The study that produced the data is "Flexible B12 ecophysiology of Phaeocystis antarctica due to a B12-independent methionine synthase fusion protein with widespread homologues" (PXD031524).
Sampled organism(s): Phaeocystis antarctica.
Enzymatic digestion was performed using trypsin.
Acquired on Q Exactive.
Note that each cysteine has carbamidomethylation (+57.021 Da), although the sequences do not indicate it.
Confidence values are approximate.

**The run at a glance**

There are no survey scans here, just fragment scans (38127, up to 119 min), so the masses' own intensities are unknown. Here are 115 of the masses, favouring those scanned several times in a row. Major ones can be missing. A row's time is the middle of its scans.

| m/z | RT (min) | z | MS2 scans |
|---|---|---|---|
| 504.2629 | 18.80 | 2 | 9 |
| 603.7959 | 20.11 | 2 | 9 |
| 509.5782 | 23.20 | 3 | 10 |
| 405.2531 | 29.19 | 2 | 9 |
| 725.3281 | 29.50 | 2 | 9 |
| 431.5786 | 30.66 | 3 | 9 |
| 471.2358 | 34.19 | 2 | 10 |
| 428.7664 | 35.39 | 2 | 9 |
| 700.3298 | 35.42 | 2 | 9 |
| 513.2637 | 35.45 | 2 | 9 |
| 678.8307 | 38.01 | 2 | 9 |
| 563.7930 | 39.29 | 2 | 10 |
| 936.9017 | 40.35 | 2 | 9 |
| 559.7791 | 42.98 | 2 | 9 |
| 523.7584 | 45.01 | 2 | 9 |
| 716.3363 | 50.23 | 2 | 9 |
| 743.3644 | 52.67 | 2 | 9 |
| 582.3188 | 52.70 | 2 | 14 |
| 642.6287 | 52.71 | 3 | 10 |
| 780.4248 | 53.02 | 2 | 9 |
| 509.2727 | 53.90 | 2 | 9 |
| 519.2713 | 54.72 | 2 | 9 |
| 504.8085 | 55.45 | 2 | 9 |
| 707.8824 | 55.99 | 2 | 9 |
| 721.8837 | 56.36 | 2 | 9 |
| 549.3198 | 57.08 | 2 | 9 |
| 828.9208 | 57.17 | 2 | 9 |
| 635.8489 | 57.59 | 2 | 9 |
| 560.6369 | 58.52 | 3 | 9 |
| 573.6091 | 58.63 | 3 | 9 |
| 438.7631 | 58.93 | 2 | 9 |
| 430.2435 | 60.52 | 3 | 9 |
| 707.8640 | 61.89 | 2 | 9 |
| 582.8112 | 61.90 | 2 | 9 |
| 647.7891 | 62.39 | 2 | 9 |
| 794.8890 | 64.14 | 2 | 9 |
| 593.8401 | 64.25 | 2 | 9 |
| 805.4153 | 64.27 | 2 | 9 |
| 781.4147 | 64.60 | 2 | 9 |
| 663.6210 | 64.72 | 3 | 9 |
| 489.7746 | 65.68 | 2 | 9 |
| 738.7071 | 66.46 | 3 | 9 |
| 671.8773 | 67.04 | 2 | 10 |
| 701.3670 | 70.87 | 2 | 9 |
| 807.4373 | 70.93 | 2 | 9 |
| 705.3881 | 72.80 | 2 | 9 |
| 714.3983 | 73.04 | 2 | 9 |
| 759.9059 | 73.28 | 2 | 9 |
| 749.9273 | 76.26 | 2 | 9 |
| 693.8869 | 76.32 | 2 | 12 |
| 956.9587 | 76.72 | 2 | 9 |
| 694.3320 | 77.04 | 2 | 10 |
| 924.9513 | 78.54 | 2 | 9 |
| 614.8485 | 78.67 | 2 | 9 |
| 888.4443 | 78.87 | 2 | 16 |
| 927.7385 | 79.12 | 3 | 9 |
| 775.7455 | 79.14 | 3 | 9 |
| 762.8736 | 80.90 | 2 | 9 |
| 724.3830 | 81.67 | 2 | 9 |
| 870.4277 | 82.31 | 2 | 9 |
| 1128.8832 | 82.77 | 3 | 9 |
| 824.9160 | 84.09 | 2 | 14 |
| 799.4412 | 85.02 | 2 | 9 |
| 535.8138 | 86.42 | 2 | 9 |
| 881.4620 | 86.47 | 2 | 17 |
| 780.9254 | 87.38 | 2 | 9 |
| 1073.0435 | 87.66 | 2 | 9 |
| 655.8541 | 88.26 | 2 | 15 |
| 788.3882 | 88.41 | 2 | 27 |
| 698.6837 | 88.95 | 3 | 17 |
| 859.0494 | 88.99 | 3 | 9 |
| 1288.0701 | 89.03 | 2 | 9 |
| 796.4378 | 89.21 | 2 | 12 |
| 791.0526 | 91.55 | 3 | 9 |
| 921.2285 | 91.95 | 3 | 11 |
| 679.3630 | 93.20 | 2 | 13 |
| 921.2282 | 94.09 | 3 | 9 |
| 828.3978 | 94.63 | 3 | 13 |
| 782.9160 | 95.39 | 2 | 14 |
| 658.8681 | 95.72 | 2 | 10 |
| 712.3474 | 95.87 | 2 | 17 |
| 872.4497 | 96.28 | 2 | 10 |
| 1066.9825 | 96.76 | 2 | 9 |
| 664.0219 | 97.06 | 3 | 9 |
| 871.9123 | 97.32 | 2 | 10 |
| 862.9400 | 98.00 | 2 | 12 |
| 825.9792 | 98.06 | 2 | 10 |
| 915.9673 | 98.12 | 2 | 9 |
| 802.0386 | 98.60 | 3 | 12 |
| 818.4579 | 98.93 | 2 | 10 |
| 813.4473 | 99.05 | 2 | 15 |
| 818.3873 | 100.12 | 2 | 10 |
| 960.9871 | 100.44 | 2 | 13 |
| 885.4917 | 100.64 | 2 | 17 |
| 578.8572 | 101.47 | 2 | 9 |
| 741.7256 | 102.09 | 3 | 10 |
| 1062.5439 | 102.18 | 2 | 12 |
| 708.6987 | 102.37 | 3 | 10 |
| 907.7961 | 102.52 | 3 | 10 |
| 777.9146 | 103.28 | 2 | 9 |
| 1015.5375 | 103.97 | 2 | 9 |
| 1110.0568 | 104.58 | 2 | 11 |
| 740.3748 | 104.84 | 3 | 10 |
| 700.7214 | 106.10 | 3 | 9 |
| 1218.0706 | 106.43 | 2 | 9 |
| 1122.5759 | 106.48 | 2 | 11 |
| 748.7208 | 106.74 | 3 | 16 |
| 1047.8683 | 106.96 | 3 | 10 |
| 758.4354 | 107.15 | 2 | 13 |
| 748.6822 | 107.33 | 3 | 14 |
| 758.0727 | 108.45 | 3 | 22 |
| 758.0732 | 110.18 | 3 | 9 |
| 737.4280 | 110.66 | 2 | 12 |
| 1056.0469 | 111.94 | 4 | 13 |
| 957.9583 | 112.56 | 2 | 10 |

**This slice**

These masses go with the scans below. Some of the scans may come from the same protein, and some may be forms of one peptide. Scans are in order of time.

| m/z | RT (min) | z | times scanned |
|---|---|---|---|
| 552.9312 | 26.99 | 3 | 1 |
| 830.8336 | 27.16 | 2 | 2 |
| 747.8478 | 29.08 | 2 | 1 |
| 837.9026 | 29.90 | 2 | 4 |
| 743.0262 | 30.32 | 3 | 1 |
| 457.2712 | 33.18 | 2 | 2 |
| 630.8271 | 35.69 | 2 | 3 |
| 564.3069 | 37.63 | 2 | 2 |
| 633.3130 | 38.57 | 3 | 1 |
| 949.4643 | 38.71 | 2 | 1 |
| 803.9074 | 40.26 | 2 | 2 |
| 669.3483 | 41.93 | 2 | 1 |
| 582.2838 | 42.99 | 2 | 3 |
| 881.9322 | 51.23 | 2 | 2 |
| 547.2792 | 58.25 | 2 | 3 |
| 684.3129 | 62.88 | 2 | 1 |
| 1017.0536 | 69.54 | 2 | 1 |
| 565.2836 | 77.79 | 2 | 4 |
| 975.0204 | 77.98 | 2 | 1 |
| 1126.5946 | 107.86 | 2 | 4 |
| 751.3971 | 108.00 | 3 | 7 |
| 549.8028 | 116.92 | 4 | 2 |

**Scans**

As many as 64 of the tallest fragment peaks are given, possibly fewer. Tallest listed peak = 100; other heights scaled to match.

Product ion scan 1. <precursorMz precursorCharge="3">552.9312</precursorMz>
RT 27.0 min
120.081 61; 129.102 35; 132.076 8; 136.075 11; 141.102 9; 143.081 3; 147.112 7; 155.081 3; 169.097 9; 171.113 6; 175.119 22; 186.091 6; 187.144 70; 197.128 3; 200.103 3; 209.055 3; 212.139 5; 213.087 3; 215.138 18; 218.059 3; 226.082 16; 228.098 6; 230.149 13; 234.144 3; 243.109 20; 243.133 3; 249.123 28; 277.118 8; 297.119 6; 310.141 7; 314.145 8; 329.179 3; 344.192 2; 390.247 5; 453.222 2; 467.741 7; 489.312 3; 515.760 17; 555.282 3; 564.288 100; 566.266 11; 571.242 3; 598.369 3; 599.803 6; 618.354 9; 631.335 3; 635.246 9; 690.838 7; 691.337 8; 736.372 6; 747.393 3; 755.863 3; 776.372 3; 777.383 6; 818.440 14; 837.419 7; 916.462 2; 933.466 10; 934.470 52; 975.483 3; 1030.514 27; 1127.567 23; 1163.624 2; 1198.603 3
Fragment annotation: 175.119 [y1 +R], 566.266 [y4 +NYN], 736.372 [y6 +AV], 837.419 [y7 +T], 934.470 [y8 +P], 467.741 [y8 2+], 1163.624 [y10 +TK], 690.838 [y12 2+ +GC], 277.118 [b2 +FE], 916.462 [y8-H2O], 249.123 [a2], 120.081 [immonium F], 136.075 [immonium Y], 691.337 [y12 2+ M+1]
Sequences that fit:
  FEGCTKPTAVNYNR (firm, 99%)
Protein: Uncharacterized protein (PANT1444_LOCUS16437, A0A7S0F3D2)

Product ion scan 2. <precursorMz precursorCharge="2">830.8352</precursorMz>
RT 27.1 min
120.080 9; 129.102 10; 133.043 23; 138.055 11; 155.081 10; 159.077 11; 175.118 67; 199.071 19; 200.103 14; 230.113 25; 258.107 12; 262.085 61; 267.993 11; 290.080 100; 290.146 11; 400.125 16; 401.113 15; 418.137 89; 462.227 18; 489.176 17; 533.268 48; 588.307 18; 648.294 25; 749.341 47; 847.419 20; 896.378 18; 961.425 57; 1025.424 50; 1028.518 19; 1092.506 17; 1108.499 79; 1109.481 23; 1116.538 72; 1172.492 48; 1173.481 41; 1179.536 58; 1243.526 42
Fragment annotation: 175.118 [y1 +R], 462.227 [y4 +SAE], 533.268 [y5 +A], 648.294 [y6 +D], 749.341 [y7 +T], 896.378 [y8 +M(+15.99)], 1025.424 [y9 +E], 1172.492 [y10 +F], 1243.526 [y11 +A], 290.080 [b2 +CE], 418.137 [b3 +Q], 489.176 [b4 +A], 961.425 [y9-CH4SO], 400.125 [b3-H2O], 401.113 [b3-NH3], 133.043 [a1], 262.085 [a2], 159.077 [AS internal], 200.103 [QA internal], 230.113 [ASA internal], 258.107 [EQ internal], 120.080 [immonium F]
Sequences that fit:
  CEQAFEM(+15.99)TDASAER (firm, 99%)
Protein: aconitate hydratase (PANT1444_LOCUS17584, A0A7S0HWX6)

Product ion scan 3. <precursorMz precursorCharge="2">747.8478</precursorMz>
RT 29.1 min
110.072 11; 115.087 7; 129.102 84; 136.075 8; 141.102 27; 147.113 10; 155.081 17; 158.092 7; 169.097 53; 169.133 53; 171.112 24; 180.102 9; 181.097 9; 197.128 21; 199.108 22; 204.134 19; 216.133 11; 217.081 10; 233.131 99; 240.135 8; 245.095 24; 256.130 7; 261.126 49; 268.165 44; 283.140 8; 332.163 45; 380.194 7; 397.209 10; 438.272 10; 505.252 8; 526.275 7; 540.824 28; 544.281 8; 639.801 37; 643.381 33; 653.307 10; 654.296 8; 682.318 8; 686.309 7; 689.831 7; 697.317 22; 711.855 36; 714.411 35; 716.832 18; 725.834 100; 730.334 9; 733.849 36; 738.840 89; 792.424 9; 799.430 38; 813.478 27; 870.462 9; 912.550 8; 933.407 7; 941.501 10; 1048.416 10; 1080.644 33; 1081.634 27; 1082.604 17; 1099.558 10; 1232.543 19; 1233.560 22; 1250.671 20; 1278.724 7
Fragment annotation: 147.113 [y1 +K], 526.275 [y4 +HQN], 933.407 [y7 +DEY], 261.126 [b2 +M(+15.99)I], 332.163 [b3 +A], 129.102 [y1-H2O], 197.128 [b2-CH4SO], 268.165 [b3-CH4SO], 233.131 [a2], 110.072 [immonium H], 136.075 [immonium Y]
Sequences that fit:
  M(+15.99)IAIDDEYHQNK at M+2 (fair, 75%)
Protein: Uncharacterized protein (PANT1444_LOCUS16437, A0A7S0F3D2), if the peptide is right

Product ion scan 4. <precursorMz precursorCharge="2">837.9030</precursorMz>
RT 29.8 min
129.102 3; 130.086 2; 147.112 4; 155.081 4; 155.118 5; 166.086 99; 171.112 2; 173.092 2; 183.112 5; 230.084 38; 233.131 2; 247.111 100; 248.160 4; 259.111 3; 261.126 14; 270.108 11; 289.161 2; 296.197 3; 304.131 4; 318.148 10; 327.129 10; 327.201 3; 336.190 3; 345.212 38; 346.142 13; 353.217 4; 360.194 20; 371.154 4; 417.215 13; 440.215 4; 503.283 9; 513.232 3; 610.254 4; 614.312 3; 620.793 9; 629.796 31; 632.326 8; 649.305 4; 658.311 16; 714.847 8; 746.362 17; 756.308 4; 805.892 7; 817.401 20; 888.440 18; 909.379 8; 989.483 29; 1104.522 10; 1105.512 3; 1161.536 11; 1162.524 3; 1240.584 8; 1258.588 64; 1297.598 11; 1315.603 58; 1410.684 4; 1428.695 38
Fragment annotation: 147.112 [y1 +K], 248.160 [y2 +T], 345.212 [y3 +P], 503.283 [y5 +GT], 632.326 [y6 +E], 746.362 [y7 +N], 817.401 [y8 +A], 888.440 [y9 +A], 989.483 [y10 +T], 1104.522 [y11 +D], 1161.536 [y12 +G], 1258.588 [y13 +P], 629.796 [y13 2+], 1315.603 [y14 +G], 658.311 [y14 2+], 1428.695 [y15 +L], 714.847 [y15 2+], 247.111 [b2 +VM(+15.99)], 360.194 [b3 +L], 417.215 [b4 +G], 129.102 [y1-H2O], 130.086 [y1-NH3], 327.201 [y3-H2O], 614.312 [y6-H2O], 1240.584 [y13-H2O], 620.793 [y13-H2O 2+], 1297.598 [y14-H2O], 649.305 [y14-H2O 2+], 1410.684 [y15-H2O], 183.112 [b2-CH4SO], 296.197 [b3-CH4SO], 353.217 [b4-CH4SO], 155.081 [GP internal], 171.112 [LG internal], 173.092 [TA internal], 233.131 [M(+15.99)L-CO internal], 261.126 [M(+15.99)L internal], 270.108 [PGD internal], 318.148 [M(+15.99)LG internal], 327.129 [GPGD internal], 371.154 [PGDT internal], 513.232 [PGDTAA internal]
Sequences that fit:
  VM(+15.99)LGPGDTAANEGTPTK (firm, 99%)
Protein: Uncharacterized protein (PANT1444_LOCUS16437, A0A7S0F3D2)

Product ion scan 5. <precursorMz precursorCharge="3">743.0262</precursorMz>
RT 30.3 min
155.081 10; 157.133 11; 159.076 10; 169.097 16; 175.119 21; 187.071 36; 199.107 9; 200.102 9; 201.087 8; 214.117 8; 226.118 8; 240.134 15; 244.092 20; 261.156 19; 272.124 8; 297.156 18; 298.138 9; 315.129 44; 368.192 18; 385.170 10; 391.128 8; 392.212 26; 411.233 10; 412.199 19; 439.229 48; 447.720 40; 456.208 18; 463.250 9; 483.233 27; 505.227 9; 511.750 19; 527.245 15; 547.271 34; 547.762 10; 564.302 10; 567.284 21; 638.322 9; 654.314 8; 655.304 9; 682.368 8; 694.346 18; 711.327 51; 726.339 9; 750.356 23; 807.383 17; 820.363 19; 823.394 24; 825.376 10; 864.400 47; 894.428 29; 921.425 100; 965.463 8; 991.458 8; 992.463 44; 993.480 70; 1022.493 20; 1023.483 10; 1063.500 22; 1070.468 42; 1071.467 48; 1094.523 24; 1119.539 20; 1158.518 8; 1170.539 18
Fragment annotation: 392.212 [y4], 463.250 [y5 +A], 564.302 [y6 +T], 750.356 [y8 +GE], 807.383 [y9 +G], 864.400 [y10 +G], 921.425 [y11 +G], 992.463 [y12 +A], 1063.500 [y13 +A], 200.102 [b3 +GAA], 297.156 [b4 +P], 368.192 [b5 +A], 439.229 [b6 +A], 567.284 [b8 +GA], 638.322 [b9 +A], 1022.493 [b13], 547.271 [y6-NH3], 411.233 [a6], 214.117 [AAA internal], 240.134 [AAP internal], 244.092 [GGE internal], 272.124 [AAE internal], 385.170 [P(+15.99)AAE internal], 456.208 [P(+15.99)AAEA internal], 527.245 [P(+15.99)AAEAA internal]
Sequences that fit:
  GAAPAAGAAP(+15.99)AAEAAAAGGGGETASSAK (fair, 70%)
Protein: aspartate--tRNA ligase (PANT1444_LOCUS3946, A0A7S0E8K9), if the peptide is right

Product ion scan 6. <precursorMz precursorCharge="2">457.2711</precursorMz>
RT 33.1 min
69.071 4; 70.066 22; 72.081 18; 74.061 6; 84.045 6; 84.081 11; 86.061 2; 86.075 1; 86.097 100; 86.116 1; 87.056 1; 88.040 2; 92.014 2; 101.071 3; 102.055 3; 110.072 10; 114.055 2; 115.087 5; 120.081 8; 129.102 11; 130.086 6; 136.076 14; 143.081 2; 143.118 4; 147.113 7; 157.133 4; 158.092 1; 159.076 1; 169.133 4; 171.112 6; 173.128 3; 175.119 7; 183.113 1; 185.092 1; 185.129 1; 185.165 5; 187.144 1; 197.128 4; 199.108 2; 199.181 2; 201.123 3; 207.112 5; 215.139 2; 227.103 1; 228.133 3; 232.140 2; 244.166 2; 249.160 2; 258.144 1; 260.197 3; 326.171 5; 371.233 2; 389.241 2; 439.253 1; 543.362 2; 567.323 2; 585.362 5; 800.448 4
Fragment annotation: 147.113 [y1 +K], 260.197 [y2 +L], 389.241 [y3 +E], 585.362 [y5 +PV], 800.448 [y8 +GGT], 171.112 [b2 +IG], 228.133 [b3 +G], 129.102 [y1-H2O], 130.086 [y1-NH3], 371.233 [y3-H2O], 143.118 [a2], 159.076 [GT internal], 169.133 [PV-CO internal], 197.128 [PV internal], 199.108 [TP internal], 326.171 [PVE internal], 439.253 [PVEL internal], 70.066 [immonium P], 72.081 [immonium V], 74.061 [immonium T], 84.045 [immonium E-H2O], 84.081 [immonium K-NH3], 86.097 [immonium L/I], 102.055 [immonium E]
Sequences that fit:
  IGGTPVELK (firm, 99%)
Protein: Uncharacterized protein (PANT1444_LOCUS8085, A0A7S0HFC4)

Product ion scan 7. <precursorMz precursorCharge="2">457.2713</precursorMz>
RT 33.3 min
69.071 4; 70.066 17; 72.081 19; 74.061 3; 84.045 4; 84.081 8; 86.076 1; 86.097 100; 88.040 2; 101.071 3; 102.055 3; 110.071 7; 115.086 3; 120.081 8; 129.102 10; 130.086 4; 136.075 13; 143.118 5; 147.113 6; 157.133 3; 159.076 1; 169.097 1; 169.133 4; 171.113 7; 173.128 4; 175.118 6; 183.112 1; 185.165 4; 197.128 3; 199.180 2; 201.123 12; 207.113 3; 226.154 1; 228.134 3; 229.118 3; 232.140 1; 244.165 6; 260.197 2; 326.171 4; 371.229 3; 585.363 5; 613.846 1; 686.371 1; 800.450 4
The same precursor as scan 6 and at about the same time. Recurring here: scan 6's b2, b3, y1, y2, y5 and y8.
Fragment annotation: 147.113 [y1 +K], 260.197 [y2 +L], 585.363 [y5 +PVE], 800.450 [y8 +GGT], 171.113 [b2 +IG], 228.134 [b3 +G], 129.102 [y1-H2O], 130.086 [y1-NH3], 371.229 [y3-H2O], 143.118 [a2], 159.076 [GT internal], 169.133 [PV-CO internal], 197.128 [PV internal], 201.123 [VE-CO internal], 229.118 [VE internal], 326.171 [PVE internal], 70.066 [immonium P], 72.081 [immonium V], 74.061 [immonium T], 84.045 [immonium E-H2O], 84.081 [immonium K-NH3], 86.097 [immonium L/I], 102.055 [immonium E]
Sequences that fit:
  IGGTPVELK (firm, 99%)
Protein: Uncharacterized protein (PANT1444_LOCUS8085, A0A7S0HFC4)

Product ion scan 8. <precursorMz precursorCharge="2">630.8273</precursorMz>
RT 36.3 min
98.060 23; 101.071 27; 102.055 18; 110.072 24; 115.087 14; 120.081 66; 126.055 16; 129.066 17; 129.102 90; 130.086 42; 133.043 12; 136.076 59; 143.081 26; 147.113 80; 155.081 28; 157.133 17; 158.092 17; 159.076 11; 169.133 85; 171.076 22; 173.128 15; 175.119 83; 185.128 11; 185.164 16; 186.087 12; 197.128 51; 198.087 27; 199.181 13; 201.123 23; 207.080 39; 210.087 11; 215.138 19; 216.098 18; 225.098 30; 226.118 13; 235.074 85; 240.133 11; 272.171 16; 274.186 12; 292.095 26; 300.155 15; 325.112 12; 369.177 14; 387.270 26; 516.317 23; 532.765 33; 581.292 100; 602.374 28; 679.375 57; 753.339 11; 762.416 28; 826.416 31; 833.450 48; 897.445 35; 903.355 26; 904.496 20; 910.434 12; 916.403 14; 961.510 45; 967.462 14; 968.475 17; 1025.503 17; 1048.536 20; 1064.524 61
Fragment annotation: 147.113 [y1 +K], 1064.524 [y10], 532.765 [y10 2+], 581.292 [y11 2+ +P], 197.128 [b2 +VP], 129.102 [y1-H2O], 130.086 [y1-NH3], 169.133 [a2], 369.177 [PGVD internal], 102.055 [immonium E], 136.076 [immonium Y]
Sequences that fit:
  VPPGVDESAYVK (good, 90%)
Protein: aconitate hydratase (PANT1444_LOCUS17584, A0A7S0HWX6)
Likely also present: M(+15.99)SGAAM(+15.99)YELVR [z=2] - 175.119 [y1], 235.074 [b2], 274.186 [y2], 292.095 [b3], 387.270 [y3], 516.317 [y4], 679.375 [y5], 826.416 [y6], 897.445 [y7], 1025.503 [y9]

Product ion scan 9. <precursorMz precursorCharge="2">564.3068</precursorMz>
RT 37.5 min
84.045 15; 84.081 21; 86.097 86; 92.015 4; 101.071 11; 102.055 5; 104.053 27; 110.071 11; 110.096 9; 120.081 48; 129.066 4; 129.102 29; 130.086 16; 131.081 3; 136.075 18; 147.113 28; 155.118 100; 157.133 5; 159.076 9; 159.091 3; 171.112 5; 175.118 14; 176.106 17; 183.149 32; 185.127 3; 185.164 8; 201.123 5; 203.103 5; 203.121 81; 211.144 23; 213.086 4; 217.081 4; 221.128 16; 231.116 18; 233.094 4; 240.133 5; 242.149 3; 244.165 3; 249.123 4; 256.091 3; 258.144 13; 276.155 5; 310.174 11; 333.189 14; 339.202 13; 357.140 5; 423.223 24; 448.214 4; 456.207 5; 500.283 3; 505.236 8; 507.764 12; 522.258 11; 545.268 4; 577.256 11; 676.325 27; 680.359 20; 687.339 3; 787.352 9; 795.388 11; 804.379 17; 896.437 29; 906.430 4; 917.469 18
Fragment annotation: 175.118 [y1 +R], 333.189 [y3 +AS], 448.214 [y4 +D], 577.256 [y5 +E], 676.325 [y6 +V], 804.379 [y7 +Q], 917.469 [y8 +L], 507.764 [y9 2+ +P], 211.144 [b2 +LP], 787.352 [y7-NH3], 183.149 [a2], 339.202 [PLQ internal], 84.045 [immonium E-H2O], 86.097 [immonium L/I], 101.071 [immonium Q], 102.055 [immonium E]
Sequences that fit:
  LPLQVEDASR (firm, 99%)
Protein: aspartate--tRNA ligase (PANT1444_LOCUS3946, A0A7S0E8K9)
Likely also present: VMTDGTVFEK [z=2] - 147.113 [y1], 231.116 [b2], 276.155 [y2], 423.223 [y3], 680.359 [y6], 795.388 [y7], 896.437 [y8]

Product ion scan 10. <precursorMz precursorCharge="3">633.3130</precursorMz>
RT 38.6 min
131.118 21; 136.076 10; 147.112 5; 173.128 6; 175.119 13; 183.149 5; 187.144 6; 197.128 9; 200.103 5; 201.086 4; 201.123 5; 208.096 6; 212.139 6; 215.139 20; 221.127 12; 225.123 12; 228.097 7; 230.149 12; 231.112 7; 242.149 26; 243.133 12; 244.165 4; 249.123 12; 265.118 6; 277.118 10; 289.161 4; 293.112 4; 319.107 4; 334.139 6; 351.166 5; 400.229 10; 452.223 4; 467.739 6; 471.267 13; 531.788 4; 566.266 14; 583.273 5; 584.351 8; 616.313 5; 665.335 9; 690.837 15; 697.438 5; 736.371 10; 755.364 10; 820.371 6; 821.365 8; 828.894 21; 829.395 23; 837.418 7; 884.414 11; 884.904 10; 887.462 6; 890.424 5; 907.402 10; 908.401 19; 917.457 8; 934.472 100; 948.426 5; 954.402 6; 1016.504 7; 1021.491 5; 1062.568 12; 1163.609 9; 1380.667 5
Against scan 1, the neutral mass is about 241.15 Da heavier. The peaks in common include scan 1's y1, y4, y6, y7, y8, y8 2+, y10 and y12 2+.
Fragment annotation: 175.119 [y1 +R], 289.161 [y2 +N], 452.223 [y3 +Y], 566.266 [y4 +N], 665.335 [y5 +V], 736.371 [y6 +A], 837.418 [y7 +T], 934.472 [y8 +P], 467.739 [y8 2+], 1062.568 [y9 +K], 531.788 [y9 2+], 1163.609 [y10 +T], 1380.667 [y12 +GC], 690.837 [y12 2+], 755.364 [y13 2+ +E], 828.894 [y14 2+ +F], 242.149 [b2 +IQ], 820.371 [y14-NH3 2+], 884.414 [y15-NH3 2+], 225.123 [b2-NH3], 212.139 [TK-H2O internal], 230.149 [TK internal], 249.123 [FE-CO internal], 277.118 [FE internal], 319.107 [GCT internal], 334.139 [FEG internal], 136.076 [immonium Y], 829.395 [y14 2+ M+1]
Sequences that fit:
  IQFEGCTKPTAVNYNR (firm, 99%)
Protein: Uncharacterized protein (PANT1444_LOCUS16437, A0A7S0F3D2)

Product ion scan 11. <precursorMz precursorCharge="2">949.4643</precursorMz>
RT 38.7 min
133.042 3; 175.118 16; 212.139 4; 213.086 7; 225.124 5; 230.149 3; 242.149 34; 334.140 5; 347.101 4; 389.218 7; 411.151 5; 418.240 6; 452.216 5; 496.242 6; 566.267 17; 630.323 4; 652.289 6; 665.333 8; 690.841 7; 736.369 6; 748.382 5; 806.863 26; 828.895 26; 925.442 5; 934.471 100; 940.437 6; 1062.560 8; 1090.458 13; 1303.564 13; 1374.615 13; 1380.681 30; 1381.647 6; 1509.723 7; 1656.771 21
Same neutral mass as scan 10, at another charge and at about the same time. Recurring here: scan 10's y4, y5, y6, y8, y9, y12, y12 2+ and y14 2+.
Fragment annotation: 175.118 [y1 +R], 566.267 [y4 +NYN], 665.333 [y5 +V], 736.369 [y6 +A], 934.471 [y8 +PT], 1062.560 [y9 +K], 1380.681 [y12 +GCT], 690.841 [y12 2+], 1509.723 [y13 +E], 1656.771 [y14 +F], 828.895 [y14 2+], 242.149 [b2 +IQ], 389.218 [b3 +F], 225.124 [b2-NH3], 212.139 [TK-H2O internal], 230.149 [TK internal], 334.140 [FEG internal], 347.101 [EGC internal], 133.042 [immonium C(cam)]
Sequences that fit:
  IQFEGCTKPTAVNYNR (firm, 99%)
Protein: Uncharacterized protein (PANT1444_LOCUS16437, A0A7S0F3D2)

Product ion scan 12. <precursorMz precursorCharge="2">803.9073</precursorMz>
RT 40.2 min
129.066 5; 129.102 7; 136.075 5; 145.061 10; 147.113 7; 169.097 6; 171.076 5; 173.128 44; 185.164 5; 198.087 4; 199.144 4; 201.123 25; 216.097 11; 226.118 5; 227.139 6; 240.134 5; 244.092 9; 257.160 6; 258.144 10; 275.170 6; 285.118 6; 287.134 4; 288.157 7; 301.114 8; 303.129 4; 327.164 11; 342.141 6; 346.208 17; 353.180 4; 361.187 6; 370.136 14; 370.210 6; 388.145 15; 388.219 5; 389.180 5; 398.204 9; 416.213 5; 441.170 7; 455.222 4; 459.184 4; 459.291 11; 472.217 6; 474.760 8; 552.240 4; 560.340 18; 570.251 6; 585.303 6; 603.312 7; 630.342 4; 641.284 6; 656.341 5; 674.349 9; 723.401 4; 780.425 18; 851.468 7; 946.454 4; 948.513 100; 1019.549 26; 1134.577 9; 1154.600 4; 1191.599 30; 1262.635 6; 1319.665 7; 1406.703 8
Fragment annotation: 147.113 [y1 +K], 275.170 [y2 +Q], 346.208 [y3 +A], 459.291 [y4 +L], 560.340 [y5 +T], 723.401 [y6 +Y], 780.425 [y7 +G], 851.468 [y8 +A], 948.513 [y9 +P], 474.760 [y9 2+], 1019.549 [y10 +A], 1134.577 [y11 +D], 1191.599 [y12 +G], 1262.635 [y13 +A], 1319.665 [y14 +G], 201.123 [b2 +SL], 288.157 [b3 +S], 416.213 [b5 +GA], 129.102 [y1-H2O], 257.160 [y2-H2O], 258.144 [y2-NH3], 327.164 [b4-H2O], 398.204 [b5-H2O], 455.222 [b6-H2O], 570.251 [b7-H2O], 641.284 [b8-H2O], 173.128 [a2], 388.219 [a5], 129.066 [GA internal], 145.061 [SG internal], 169.097 [AP internal], 198.087 [SGA-H2O internal], 216.097 [SGA internal], 226.118 [PAG internal], 240.134 [APA internal], 244.092 [AGD internal], 301.114 [GAGD internal], 389.180 [PAGY internal], 603.312 [PAGYTL internal], 136.075 [immonium Y]
Sequences that fit:
  SLSGAGDAPAGYTLAQK (firm, 99%)
Protein: aconitate hydratase (PANT1444_LOCUS17584, A0A7S0HWX6)

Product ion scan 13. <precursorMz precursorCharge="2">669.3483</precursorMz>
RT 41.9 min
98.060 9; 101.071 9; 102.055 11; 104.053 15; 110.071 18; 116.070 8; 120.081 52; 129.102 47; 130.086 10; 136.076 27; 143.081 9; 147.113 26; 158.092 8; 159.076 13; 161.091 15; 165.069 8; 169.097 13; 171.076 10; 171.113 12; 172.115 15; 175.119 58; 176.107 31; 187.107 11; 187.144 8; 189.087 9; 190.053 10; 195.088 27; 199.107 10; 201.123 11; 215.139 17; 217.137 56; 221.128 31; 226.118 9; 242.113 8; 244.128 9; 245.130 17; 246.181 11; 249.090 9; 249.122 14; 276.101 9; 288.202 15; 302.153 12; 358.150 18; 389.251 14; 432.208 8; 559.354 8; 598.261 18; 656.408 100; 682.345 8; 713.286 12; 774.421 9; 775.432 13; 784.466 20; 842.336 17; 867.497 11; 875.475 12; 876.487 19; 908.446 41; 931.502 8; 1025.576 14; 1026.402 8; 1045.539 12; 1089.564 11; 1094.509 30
Fragment annotation: 175.119 [y1 +R], 288.202 [y2 +L], 389.251 [y3 +T], 559.354 [y5 +GI], 656.408 [y6 +P], 784.466 [y7 +Q], 931.502 [y8 +M(+15.99)], 1089.564 [y10 +GT], 249.122 [b2 +FT], 158.092 [y1-NH3], 867.497 [y8-CH4SO], 1025.576 [y10-CH4SO], 221.128 [a2], 101.071 [immonium Q], 104.053 [immonium M], 120.081 [immonium F]
Sequences that fit:
  FTGTM(+15.99)QPGITLR (firm, 99%)
Protein: aconitate hydratase (PANT1444_LOCUS17584, A0A7S0HWX6)

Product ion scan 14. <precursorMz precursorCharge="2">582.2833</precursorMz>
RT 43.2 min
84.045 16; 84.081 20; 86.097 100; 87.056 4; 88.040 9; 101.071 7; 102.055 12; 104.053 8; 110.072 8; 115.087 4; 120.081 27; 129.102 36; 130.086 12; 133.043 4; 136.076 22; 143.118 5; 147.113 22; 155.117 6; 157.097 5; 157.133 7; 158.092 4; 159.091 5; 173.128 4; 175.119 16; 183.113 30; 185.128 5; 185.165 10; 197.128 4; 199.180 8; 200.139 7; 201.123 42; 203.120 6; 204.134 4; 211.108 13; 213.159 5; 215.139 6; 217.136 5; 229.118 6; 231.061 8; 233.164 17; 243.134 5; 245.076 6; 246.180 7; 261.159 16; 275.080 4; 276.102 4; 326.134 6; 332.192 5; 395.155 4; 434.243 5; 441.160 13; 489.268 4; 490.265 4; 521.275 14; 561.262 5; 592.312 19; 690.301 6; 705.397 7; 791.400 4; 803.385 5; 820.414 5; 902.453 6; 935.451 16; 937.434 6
Fragment annotation: 147.113 [y1 +K], 246.180 [y2 +V], 434.243 [y4 +GM], 521.275 [y5 +S], 592.312 [y6 +A], 705.397 [y7 +L], 935.451 [y9 +DD], 229.118 [b2 +EV], 129.102 [y1-H2O], 130.086 [y1-NH3], 211.108 [b2-H2O], 326.134 [b3-H2O], 441.160 [b4-H2O], 102.055 [a1], 201.123 [a2], 157.133 [LA-CO internal], 185.128 [LA internal], 231.061 [DD internal], 276.102 [SGM internal], 84.045 [immonium E-H2O], 84.081 [immonium K-NH3], 86.097 [immonium L/I], 88.040 [immonium D], 104.053 [immonium M]
Sequences that fit:
  EVDDLASGMVK (firm, 99%)
Protein: AMP-dependent synthetase/ligase domain-containing protein (PANT1444_LOCUS4087, A0A7S0E8W3)

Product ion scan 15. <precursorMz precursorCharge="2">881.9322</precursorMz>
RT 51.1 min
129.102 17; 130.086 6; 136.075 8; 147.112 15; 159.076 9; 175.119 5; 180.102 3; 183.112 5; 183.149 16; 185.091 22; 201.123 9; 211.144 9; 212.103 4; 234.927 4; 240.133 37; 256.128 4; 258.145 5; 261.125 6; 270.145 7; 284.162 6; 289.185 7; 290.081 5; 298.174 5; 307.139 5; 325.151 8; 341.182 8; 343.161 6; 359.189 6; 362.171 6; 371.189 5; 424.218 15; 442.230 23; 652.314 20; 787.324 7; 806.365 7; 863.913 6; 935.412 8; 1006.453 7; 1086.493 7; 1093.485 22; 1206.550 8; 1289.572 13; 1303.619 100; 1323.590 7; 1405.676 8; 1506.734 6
Fragment annotation: 147.112 [y1 +K], 289.185 [y3 +AA], 806.365 [y7], 935.412 [y8 +E], 1006.453 [y9 +A], 1093.485 [y10 +S], 1206.550 [y11 +L], 1303.619 [y12 +P], 652.314 [y12 2+], 159.076 [b2 +AS], 258.145 [b3 +V], 359.189 [b4 +T], 129.102 [y1-H2O], 130.086 [y1-NH3], 201.123 [y2-NH3], 240.133 [b3-H2O], 341.182 [b4-H2O], 442.230 [b5-H2O], 183.149 [PL-CO internal], 211.144 [PL internal], 290.081 [EC internal], 298.174 [PLS internal], 371.189 [VEAA internal]
Sequences that fit:
  ASVTTPLSAECEVEAAK (firm, 99%)
Protein: Peptidylprolyl isomerase (PANT1444_LOCUS20135, A0A7S0NF87)

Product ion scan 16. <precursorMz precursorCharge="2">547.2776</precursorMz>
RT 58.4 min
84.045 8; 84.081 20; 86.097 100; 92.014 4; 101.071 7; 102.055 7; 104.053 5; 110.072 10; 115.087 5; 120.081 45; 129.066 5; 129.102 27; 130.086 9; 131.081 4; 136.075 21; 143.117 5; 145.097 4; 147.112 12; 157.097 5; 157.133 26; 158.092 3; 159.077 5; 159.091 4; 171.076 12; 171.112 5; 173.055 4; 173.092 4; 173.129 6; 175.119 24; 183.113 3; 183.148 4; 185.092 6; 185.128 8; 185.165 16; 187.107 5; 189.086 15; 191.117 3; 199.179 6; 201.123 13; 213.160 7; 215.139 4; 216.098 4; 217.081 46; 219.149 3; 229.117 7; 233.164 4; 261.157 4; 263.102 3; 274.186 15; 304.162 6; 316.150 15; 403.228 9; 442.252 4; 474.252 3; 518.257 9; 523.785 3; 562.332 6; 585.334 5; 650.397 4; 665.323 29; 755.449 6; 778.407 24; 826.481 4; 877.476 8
Fragment annotation: 175.119 [y1 +R], 274.186 [y2 +V], 403.228 [y3 +E], 518.257 [y4 +D], 665.323 [y5 +F], 778.407 [y6 +L], 877.476 [y7 +V], 217.081 [b2 +TD], 316.150 [b3 +V], 158.092 [y1-NH3], 189.086 [a2], 185.165 [VL-CO internal], 201.123 [EV-CO internal], 213.160 [VL internal], 229.117 [EV internal], 233.164 [LF-CO internal], 261.157 [LF internal], 263.102 [FD internal], 84.045 [immonium E-H2O], 86.097 [immonium L/I], 102.055 [immonium E], 120.081 [immonium F]
Sequences that fit:
  TDVLFDEVR (firm, 99%)
Protein: aconitate hydratase (PANT1444_LOCUS17584, A0A7S0HWX6)

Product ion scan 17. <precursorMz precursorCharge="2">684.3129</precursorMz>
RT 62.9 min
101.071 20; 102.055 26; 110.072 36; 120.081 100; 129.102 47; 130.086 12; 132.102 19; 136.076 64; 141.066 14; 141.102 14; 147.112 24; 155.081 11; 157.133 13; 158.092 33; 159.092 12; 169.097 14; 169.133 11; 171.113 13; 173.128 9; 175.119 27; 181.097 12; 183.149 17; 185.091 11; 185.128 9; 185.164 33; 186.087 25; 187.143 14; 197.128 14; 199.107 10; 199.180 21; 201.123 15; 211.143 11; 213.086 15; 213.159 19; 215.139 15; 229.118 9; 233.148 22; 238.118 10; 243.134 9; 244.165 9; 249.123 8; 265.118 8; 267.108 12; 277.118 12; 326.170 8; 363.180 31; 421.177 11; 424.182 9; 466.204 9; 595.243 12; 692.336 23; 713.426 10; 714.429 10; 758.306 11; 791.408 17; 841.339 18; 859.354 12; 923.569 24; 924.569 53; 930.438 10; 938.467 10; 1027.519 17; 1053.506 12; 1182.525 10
Fragment annotation: 175.119 [y1 +R], 363.180 [y3 +GM], 692.336 [y6 +TID], 791.408 [y7 +V], 938.467 [y8 +F], 1053.506 [y9 +D], 1182.525 [y10 +E], 186.087 [b2 +NA], 158.092 [a2], 102.055 [immonium E], 120.081 [immonium F]
Sequences that fit:
  NAEDFVTIDGMR (good, 90%)
Protein: AMP-dependent synthetase/ligase domain-containing protein (PANT1444_LOCUS4087, A0A7S0E8W3)

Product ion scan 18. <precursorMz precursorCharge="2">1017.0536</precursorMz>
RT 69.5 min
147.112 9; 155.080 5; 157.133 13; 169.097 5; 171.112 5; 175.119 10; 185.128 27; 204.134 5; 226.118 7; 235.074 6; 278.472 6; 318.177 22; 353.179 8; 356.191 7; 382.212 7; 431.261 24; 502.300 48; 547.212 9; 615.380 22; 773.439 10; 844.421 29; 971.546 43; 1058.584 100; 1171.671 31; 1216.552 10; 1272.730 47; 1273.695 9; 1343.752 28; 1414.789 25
Fragment annotation: 147.112 [y1 +K], 204.134 [y2 +G], 318.177 [y3 +N], 431.261 [y4 +L], 502.300 [y5 +A], 615.380 [y6 +I], 971.546 [y10], 1058.584 [y11 +S], 1171.671 [y12 +I], 1272.730 [y13 +T], 1343.752 [y14 +A], 1414.789 [y15 +A], 185.128 [b2 +AI], 844.421 [b9-H2O], 157.133 [a2], 235.074 [SM(+15.99) internal], 356.191 [ALNG internal]
Sequences that fit:
  AILSSM(+15.99)AATISPTSAIALNGK (firm, 99%)
Protein: AMP-dependent synthetase/ligase domain-containing protein (PANT1444_LOCUS4087, A0A7S0E8W3)

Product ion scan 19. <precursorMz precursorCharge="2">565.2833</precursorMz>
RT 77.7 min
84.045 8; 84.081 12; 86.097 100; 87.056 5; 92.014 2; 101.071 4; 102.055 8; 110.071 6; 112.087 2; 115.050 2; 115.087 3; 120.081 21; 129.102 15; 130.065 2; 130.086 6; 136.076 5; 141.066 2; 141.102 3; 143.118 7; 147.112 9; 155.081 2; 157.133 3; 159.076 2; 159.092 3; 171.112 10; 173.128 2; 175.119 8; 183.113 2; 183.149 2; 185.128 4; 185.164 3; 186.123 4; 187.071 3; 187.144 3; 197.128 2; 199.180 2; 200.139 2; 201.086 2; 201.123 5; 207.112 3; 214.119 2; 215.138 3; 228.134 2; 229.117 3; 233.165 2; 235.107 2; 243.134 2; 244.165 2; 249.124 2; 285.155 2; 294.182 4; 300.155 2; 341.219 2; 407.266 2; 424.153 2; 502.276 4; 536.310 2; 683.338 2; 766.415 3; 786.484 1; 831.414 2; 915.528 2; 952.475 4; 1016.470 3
Fragment annotation: 147.112 [y1 +K], 294.182 [y2 +F], 407.266 [y3 +L], 536.310 [y4 +E], 683.338 [y5 +M(+15.99)], 1016.470 [y8 +GEF], 171.112 [b2 +LG], 300.155 [b3 +E], 129.102 [y1-H2O], 130.086 [y1-NH3], 766.415 [y6-CH4SO], 952.475 [y8-CH4SO], 143.118 [a2], 159.076 [GE-CO internal], 187.071 [GE internal], 215.138 [EL-CO internal], 243.134 [EL internal], 424.153 [EFM(+15.99) internal], 84.045 [immonium E-H2O], 84.081 [immonium K-NH3], 86.097 [immonium L/I], 102.055 [immonium E], 120.081 [immonium F]
Sequences that fit:
  LGEFM(+15.99)ELFK (firm, 99%)
Protein: Sugar phosphate transporter domain-containing protein (PANT1444_LOCUS14449, A0A7S0HSB8)

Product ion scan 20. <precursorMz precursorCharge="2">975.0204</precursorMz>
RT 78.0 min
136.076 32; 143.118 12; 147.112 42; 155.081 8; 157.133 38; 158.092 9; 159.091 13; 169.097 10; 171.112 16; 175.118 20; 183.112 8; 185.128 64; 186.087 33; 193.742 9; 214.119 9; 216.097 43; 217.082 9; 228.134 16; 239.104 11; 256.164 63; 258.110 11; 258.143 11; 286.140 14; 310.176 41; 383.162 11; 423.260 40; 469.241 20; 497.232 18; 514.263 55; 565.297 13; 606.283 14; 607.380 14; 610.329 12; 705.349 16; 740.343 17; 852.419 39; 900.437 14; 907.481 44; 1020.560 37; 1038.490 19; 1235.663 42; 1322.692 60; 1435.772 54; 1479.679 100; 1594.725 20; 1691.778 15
Fragment annotation: 147.112 [y1 +K], 310.176 [y2 +Y], 423.260 [y3 +I], 607.380 [y5 +AI], 907.481 [y8 +GQD], 1020.560 [y9 +L], 1235.663 [y11 +SQ], 1322.692 [y12 +S], 1435.772 [y13 +L], 186.087 [b2 +AN], 514.263 [b5 +TNI], 383.162 [b4-H2O], 497.232 [b5-NH3], 158.092 [a2], 143.118 [LG-CO internal], 157.133 [AI-CO internal], 171.112 [LG internal], 185.128 [AI internal], 216.097 [NT internal], 228.134 [NI internal], 136.076 [immonium Y]
Sequences that fit:
  ANTNILSSQLGQDAIIYK (firm, 99%)
Protein: Uncharacterized protein (PANT1444_LOCUS8085, A0A7S0HFC4)

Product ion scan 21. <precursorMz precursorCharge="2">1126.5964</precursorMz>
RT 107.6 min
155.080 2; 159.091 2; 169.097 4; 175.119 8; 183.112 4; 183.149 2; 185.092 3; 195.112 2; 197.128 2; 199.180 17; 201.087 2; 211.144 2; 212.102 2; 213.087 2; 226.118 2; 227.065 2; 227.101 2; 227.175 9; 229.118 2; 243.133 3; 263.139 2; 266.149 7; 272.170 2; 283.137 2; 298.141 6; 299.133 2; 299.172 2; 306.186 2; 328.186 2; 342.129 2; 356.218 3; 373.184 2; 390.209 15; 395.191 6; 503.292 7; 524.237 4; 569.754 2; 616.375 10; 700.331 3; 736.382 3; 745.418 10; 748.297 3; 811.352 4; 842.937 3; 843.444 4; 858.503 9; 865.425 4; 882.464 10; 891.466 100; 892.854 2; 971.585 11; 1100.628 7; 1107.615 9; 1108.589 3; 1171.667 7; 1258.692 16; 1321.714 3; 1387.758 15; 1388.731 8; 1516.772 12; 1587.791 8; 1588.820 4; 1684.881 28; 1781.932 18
Fragment annotation: 175.119 [y1 +R], 390.209 [y3 +SQ], 503.292 [y4 +L], 616.375 [y5 +L], 745.418 [y6 +E], 858.503 [y7 +L], 971.585 [y8 +L], 1100.628 [y9 +E], 1171.667 [y10 +A], 1258.692 [y11 +S], 1387.758 [y12 +E], 1516.772 [y13 +E], 1684.881 [y15 +PA], 842.937 [y15 2+], 1781.932 [y16 +P], 891.466 [y16 2+], 227.175 [b2 +LL], 356.218 [b3 +E], 736.382 [b7], 865.425 [b8 +E], 373.184 [y3-NH3], 882.464 [y16-H2O 2+], 199.180 [a2], 169.097 [PA internal], 185.092 [DP-CO internal], 195.112 [PP internal], 201.087 [AE internal], 213.087 [DP internal], 243.133 [LE internal], 266.149 [PPA internal], 298.141 [PAE internal], 342.129 [EDP internal], 395.191 [PPAE internal], 524.237 [PPAEE internal], 843.444 [y15 2+ M+1]
Sequences that fit:
  LLEDPPAEESAELLELLSQR (good, 90%)
Protein: aconitate hydratase (PANT1444_LOCUS17584, A0A7S0HWX6)

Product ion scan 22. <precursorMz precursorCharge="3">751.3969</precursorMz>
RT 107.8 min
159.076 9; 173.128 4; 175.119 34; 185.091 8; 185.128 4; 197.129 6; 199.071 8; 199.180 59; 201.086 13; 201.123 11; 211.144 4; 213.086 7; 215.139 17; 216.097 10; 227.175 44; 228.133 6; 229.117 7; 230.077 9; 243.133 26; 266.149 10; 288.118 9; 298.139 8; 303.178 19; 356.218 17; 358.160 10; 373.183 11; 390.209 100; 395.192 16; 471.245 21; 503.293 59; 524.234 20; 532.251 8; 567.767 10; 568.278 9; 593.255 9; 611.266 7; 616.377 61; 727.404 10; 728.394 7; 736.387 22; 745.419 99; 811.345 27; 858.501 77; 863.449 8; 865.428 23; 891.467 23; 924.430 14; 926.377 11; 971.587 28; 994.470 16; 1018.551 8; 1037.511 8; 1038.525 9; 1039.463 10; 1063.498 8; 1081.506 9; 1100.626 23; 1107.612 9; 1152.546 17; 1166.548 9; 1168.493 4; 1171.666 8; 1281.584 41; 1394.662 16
Same neutral mass as scan 21, at another charge and at about the same time. The peaks in common include scan 21's y4, y5, y6, y7, y8, y9, y10 and y16 2+.
Fragment annotation: 175.119 [y1 +R], 303.178 [y2 +Q], 390.209 [y3 +S], 503.293 [y4 +L], 616.377 [y5 +L], 745.419 [y6 +E], 858.501 [y7 +L], 971.587 [y8 +L], 1100.626 [y9 +E], 1171.666 [y10 +A], 891.467 [y16 2+], 227.175 [b2 +LL], 356.218 [b3 +E], 471.245 [b4 +D], 736.387 [b7 +PPA], 865.428 [b8 +E], 994.470 [b9 +E], 1081.506 [b10 +S], 1152.546 [b11 +A], 1281.584 [b12 +E], 1394.662 [b13 +L], 373.183 [y3-NH3], 727.404 [y6-H2O], 728.394 [y6-NH3], 1063.498 [b10-H2O], 199.180 [a2], 159.076 [SA internal], 173.128 [LS-CO internal], 185.091 [DP-CO internal], 201.086 [AE internal], 201.123 [LS internal], 213.086 [DP internal], 215.139 [LE-CO internal], 216.097 [SQ internal], 243.133 [LE internal], 266.149 [PPA internal], 288.118 [ESA internal], 298.139 [PAE internal], 358.160 [LED internal], 395.192 [PPAE internal], 524.234 [PPAEE internal], 611.266 [PPAEES internal]
Sequences that fit:
  LLEDPPAEESAELLELLSQR (firm, 99%)
Protein: aconitate hydratase (PANT1444_LOCUS17584, A0A7S0HWX6)

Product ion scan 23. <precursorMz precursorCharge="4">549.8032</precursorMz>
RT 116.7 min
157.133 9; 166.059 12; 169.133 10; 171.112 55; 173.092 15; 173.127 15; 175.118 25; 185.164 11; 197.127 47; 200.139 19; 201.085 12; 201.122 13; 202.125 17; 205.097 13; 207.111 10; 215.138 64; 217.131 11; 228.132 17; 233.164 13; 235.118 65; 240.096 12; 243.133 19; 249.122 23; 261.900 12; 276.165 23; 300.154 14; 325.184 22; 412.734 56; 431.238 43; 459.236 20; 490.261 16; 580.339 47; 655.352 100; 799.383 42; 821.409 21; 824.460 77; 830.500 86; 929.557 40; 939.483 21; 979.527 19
Fragment annotation: -
Sequences that fit: unknown

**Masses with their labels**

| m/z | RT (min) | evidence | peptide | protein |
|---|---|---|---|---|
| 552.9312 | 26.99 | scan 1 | FEGCTKPTAVNYNR | Uncharacterized protein (A0A7S0F3D2) |
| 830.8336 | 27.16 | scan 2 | CEQAFEM(+15.99)TDASAER | aconitate hydratase (A0A7S0HWX6) |
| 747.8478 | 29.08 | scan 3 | M(+15.99)IAIDDEYHQNK at M+2 (uncertain) | Uncharacterized protein (A0A7S0F3D2), if the peptide is right |
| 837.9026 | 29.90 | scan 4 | VM(+15.99)LGPGDTAANEGTPTK | Uncharacterized protein (A0A7S0F3D2) |
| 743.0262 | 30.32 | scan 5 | GAAPAAGAAP(+15.99)AAEAAAAGGGGETASSAK (uncertain) | aspartate--tRNA ligase (A0A7S0E8K9), if the peptide is right |
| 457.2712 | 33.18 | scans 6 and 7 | IGGTPVELK | Uncharacterized protein (A0A7S0HFC4) |
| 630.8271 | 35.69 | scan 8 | VPPGVDESAYVK | aconitate hydratase (A0A7S0HWX6) |
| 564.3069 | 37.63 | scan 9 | LPLQVEDASR | aspartate--tRNA ligase (A0A7S0E8K9) |
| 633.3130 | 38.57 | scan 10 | IQFEGCTKPTAVNYNR | Uncharacterized protein (A0A7S0F3D2) |
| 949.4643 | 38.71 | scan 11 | IQFEGCTKPTAVNYNR | Uncharacterized protein (A0A7S0F3D2) |
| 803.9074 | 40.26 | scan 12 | SLSGAGDAPAGYTLAQK | aconitate hydratase (A0A7S0HWX6) |
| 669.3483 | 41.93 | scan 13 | FTGTM(+15.99)QPGITLR | aconitate hydratase (A0A7S0HWX6) |
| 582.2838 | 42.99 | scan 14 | EVDDLASGMVK | AMP-dependent synthetase/ligase domain-containing protein (A0A7S0E8W3) |
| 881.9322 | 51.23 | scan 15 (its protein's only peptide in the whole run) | ASVTTPLSAECEVEAAK | Peptidylprolyl isomerase (A0A7S0NF87) (rests on one peptide) |
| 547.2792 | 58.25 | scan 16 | TDVLFDEVR | aconitate hydratase (A0A7S0HWX6) |
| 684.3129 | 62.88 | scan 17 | NAEDFVTIDGMR | AMP-dependent synthetase/ligase domain-containing protein (A0A7S0E8W3) |
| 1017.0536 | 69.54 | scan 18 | AILSSM(+15.99)AATISPTSAIALNGK | AMP-dependent synthetase/ligase domain-containing protein (A0A7S0E8W3) |
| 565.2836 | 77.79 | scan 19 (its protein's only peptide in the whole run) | LGEFM(+15.99)ELFK | Sugar phosphate transporter domain-containing protein (A0A7S0HSB8) (rests on one peptide) |
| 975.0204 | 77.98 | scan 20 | ANTNILSSQLGQDAIIYK | Uncharacterized protein (A0A7S0HFC4) |
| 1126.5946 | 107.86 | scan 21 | LLEDPPAEESAELLELLSQR | aconitate hydratase (A0A7S0HWX6) |
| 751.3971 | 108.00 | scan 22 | LLEDPPAEESAELLELLSQR | aconitate hydratase (A0A7S0HWX6) |
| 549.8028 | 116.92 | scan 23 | unassigned | - |

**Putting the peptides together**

- Scans 1, 4, 10 and 11: 3 peptides of Uncharacterized protein (PANT1444_LOCUS16437, A0A7S0F3D2). These scans cover residues 57-73 and 564-579 of its 666 residues. Scan 3 may belong here too.
- Scans 2, 8, 12, 13, 16, 21 and 22: 6 peptides of aconitate hydratase (PANT1444_LOCUS17584, A0A7S0HWX6). These scans cover residues 72-103, 364-372, 403-419, 571-582 and 624-637 of its 672 residues.
- Scans 6, 7 and 20: 2 peptides of Uncharacterized protein (PANT1444_LOCUS8085, A0A7S0HFC4). These scans cover residues 117-134 and 201-209 of its 331 residues.
- Scans 14, 17 and 18: 3 peptides of AMP-dependent synthetase/ligase domain-containing protein (PANT1444_LOCUS4087, A0A7S0E8W3). These scans cover residues 101-111, 261-281 and 532-543 of its 574 residues.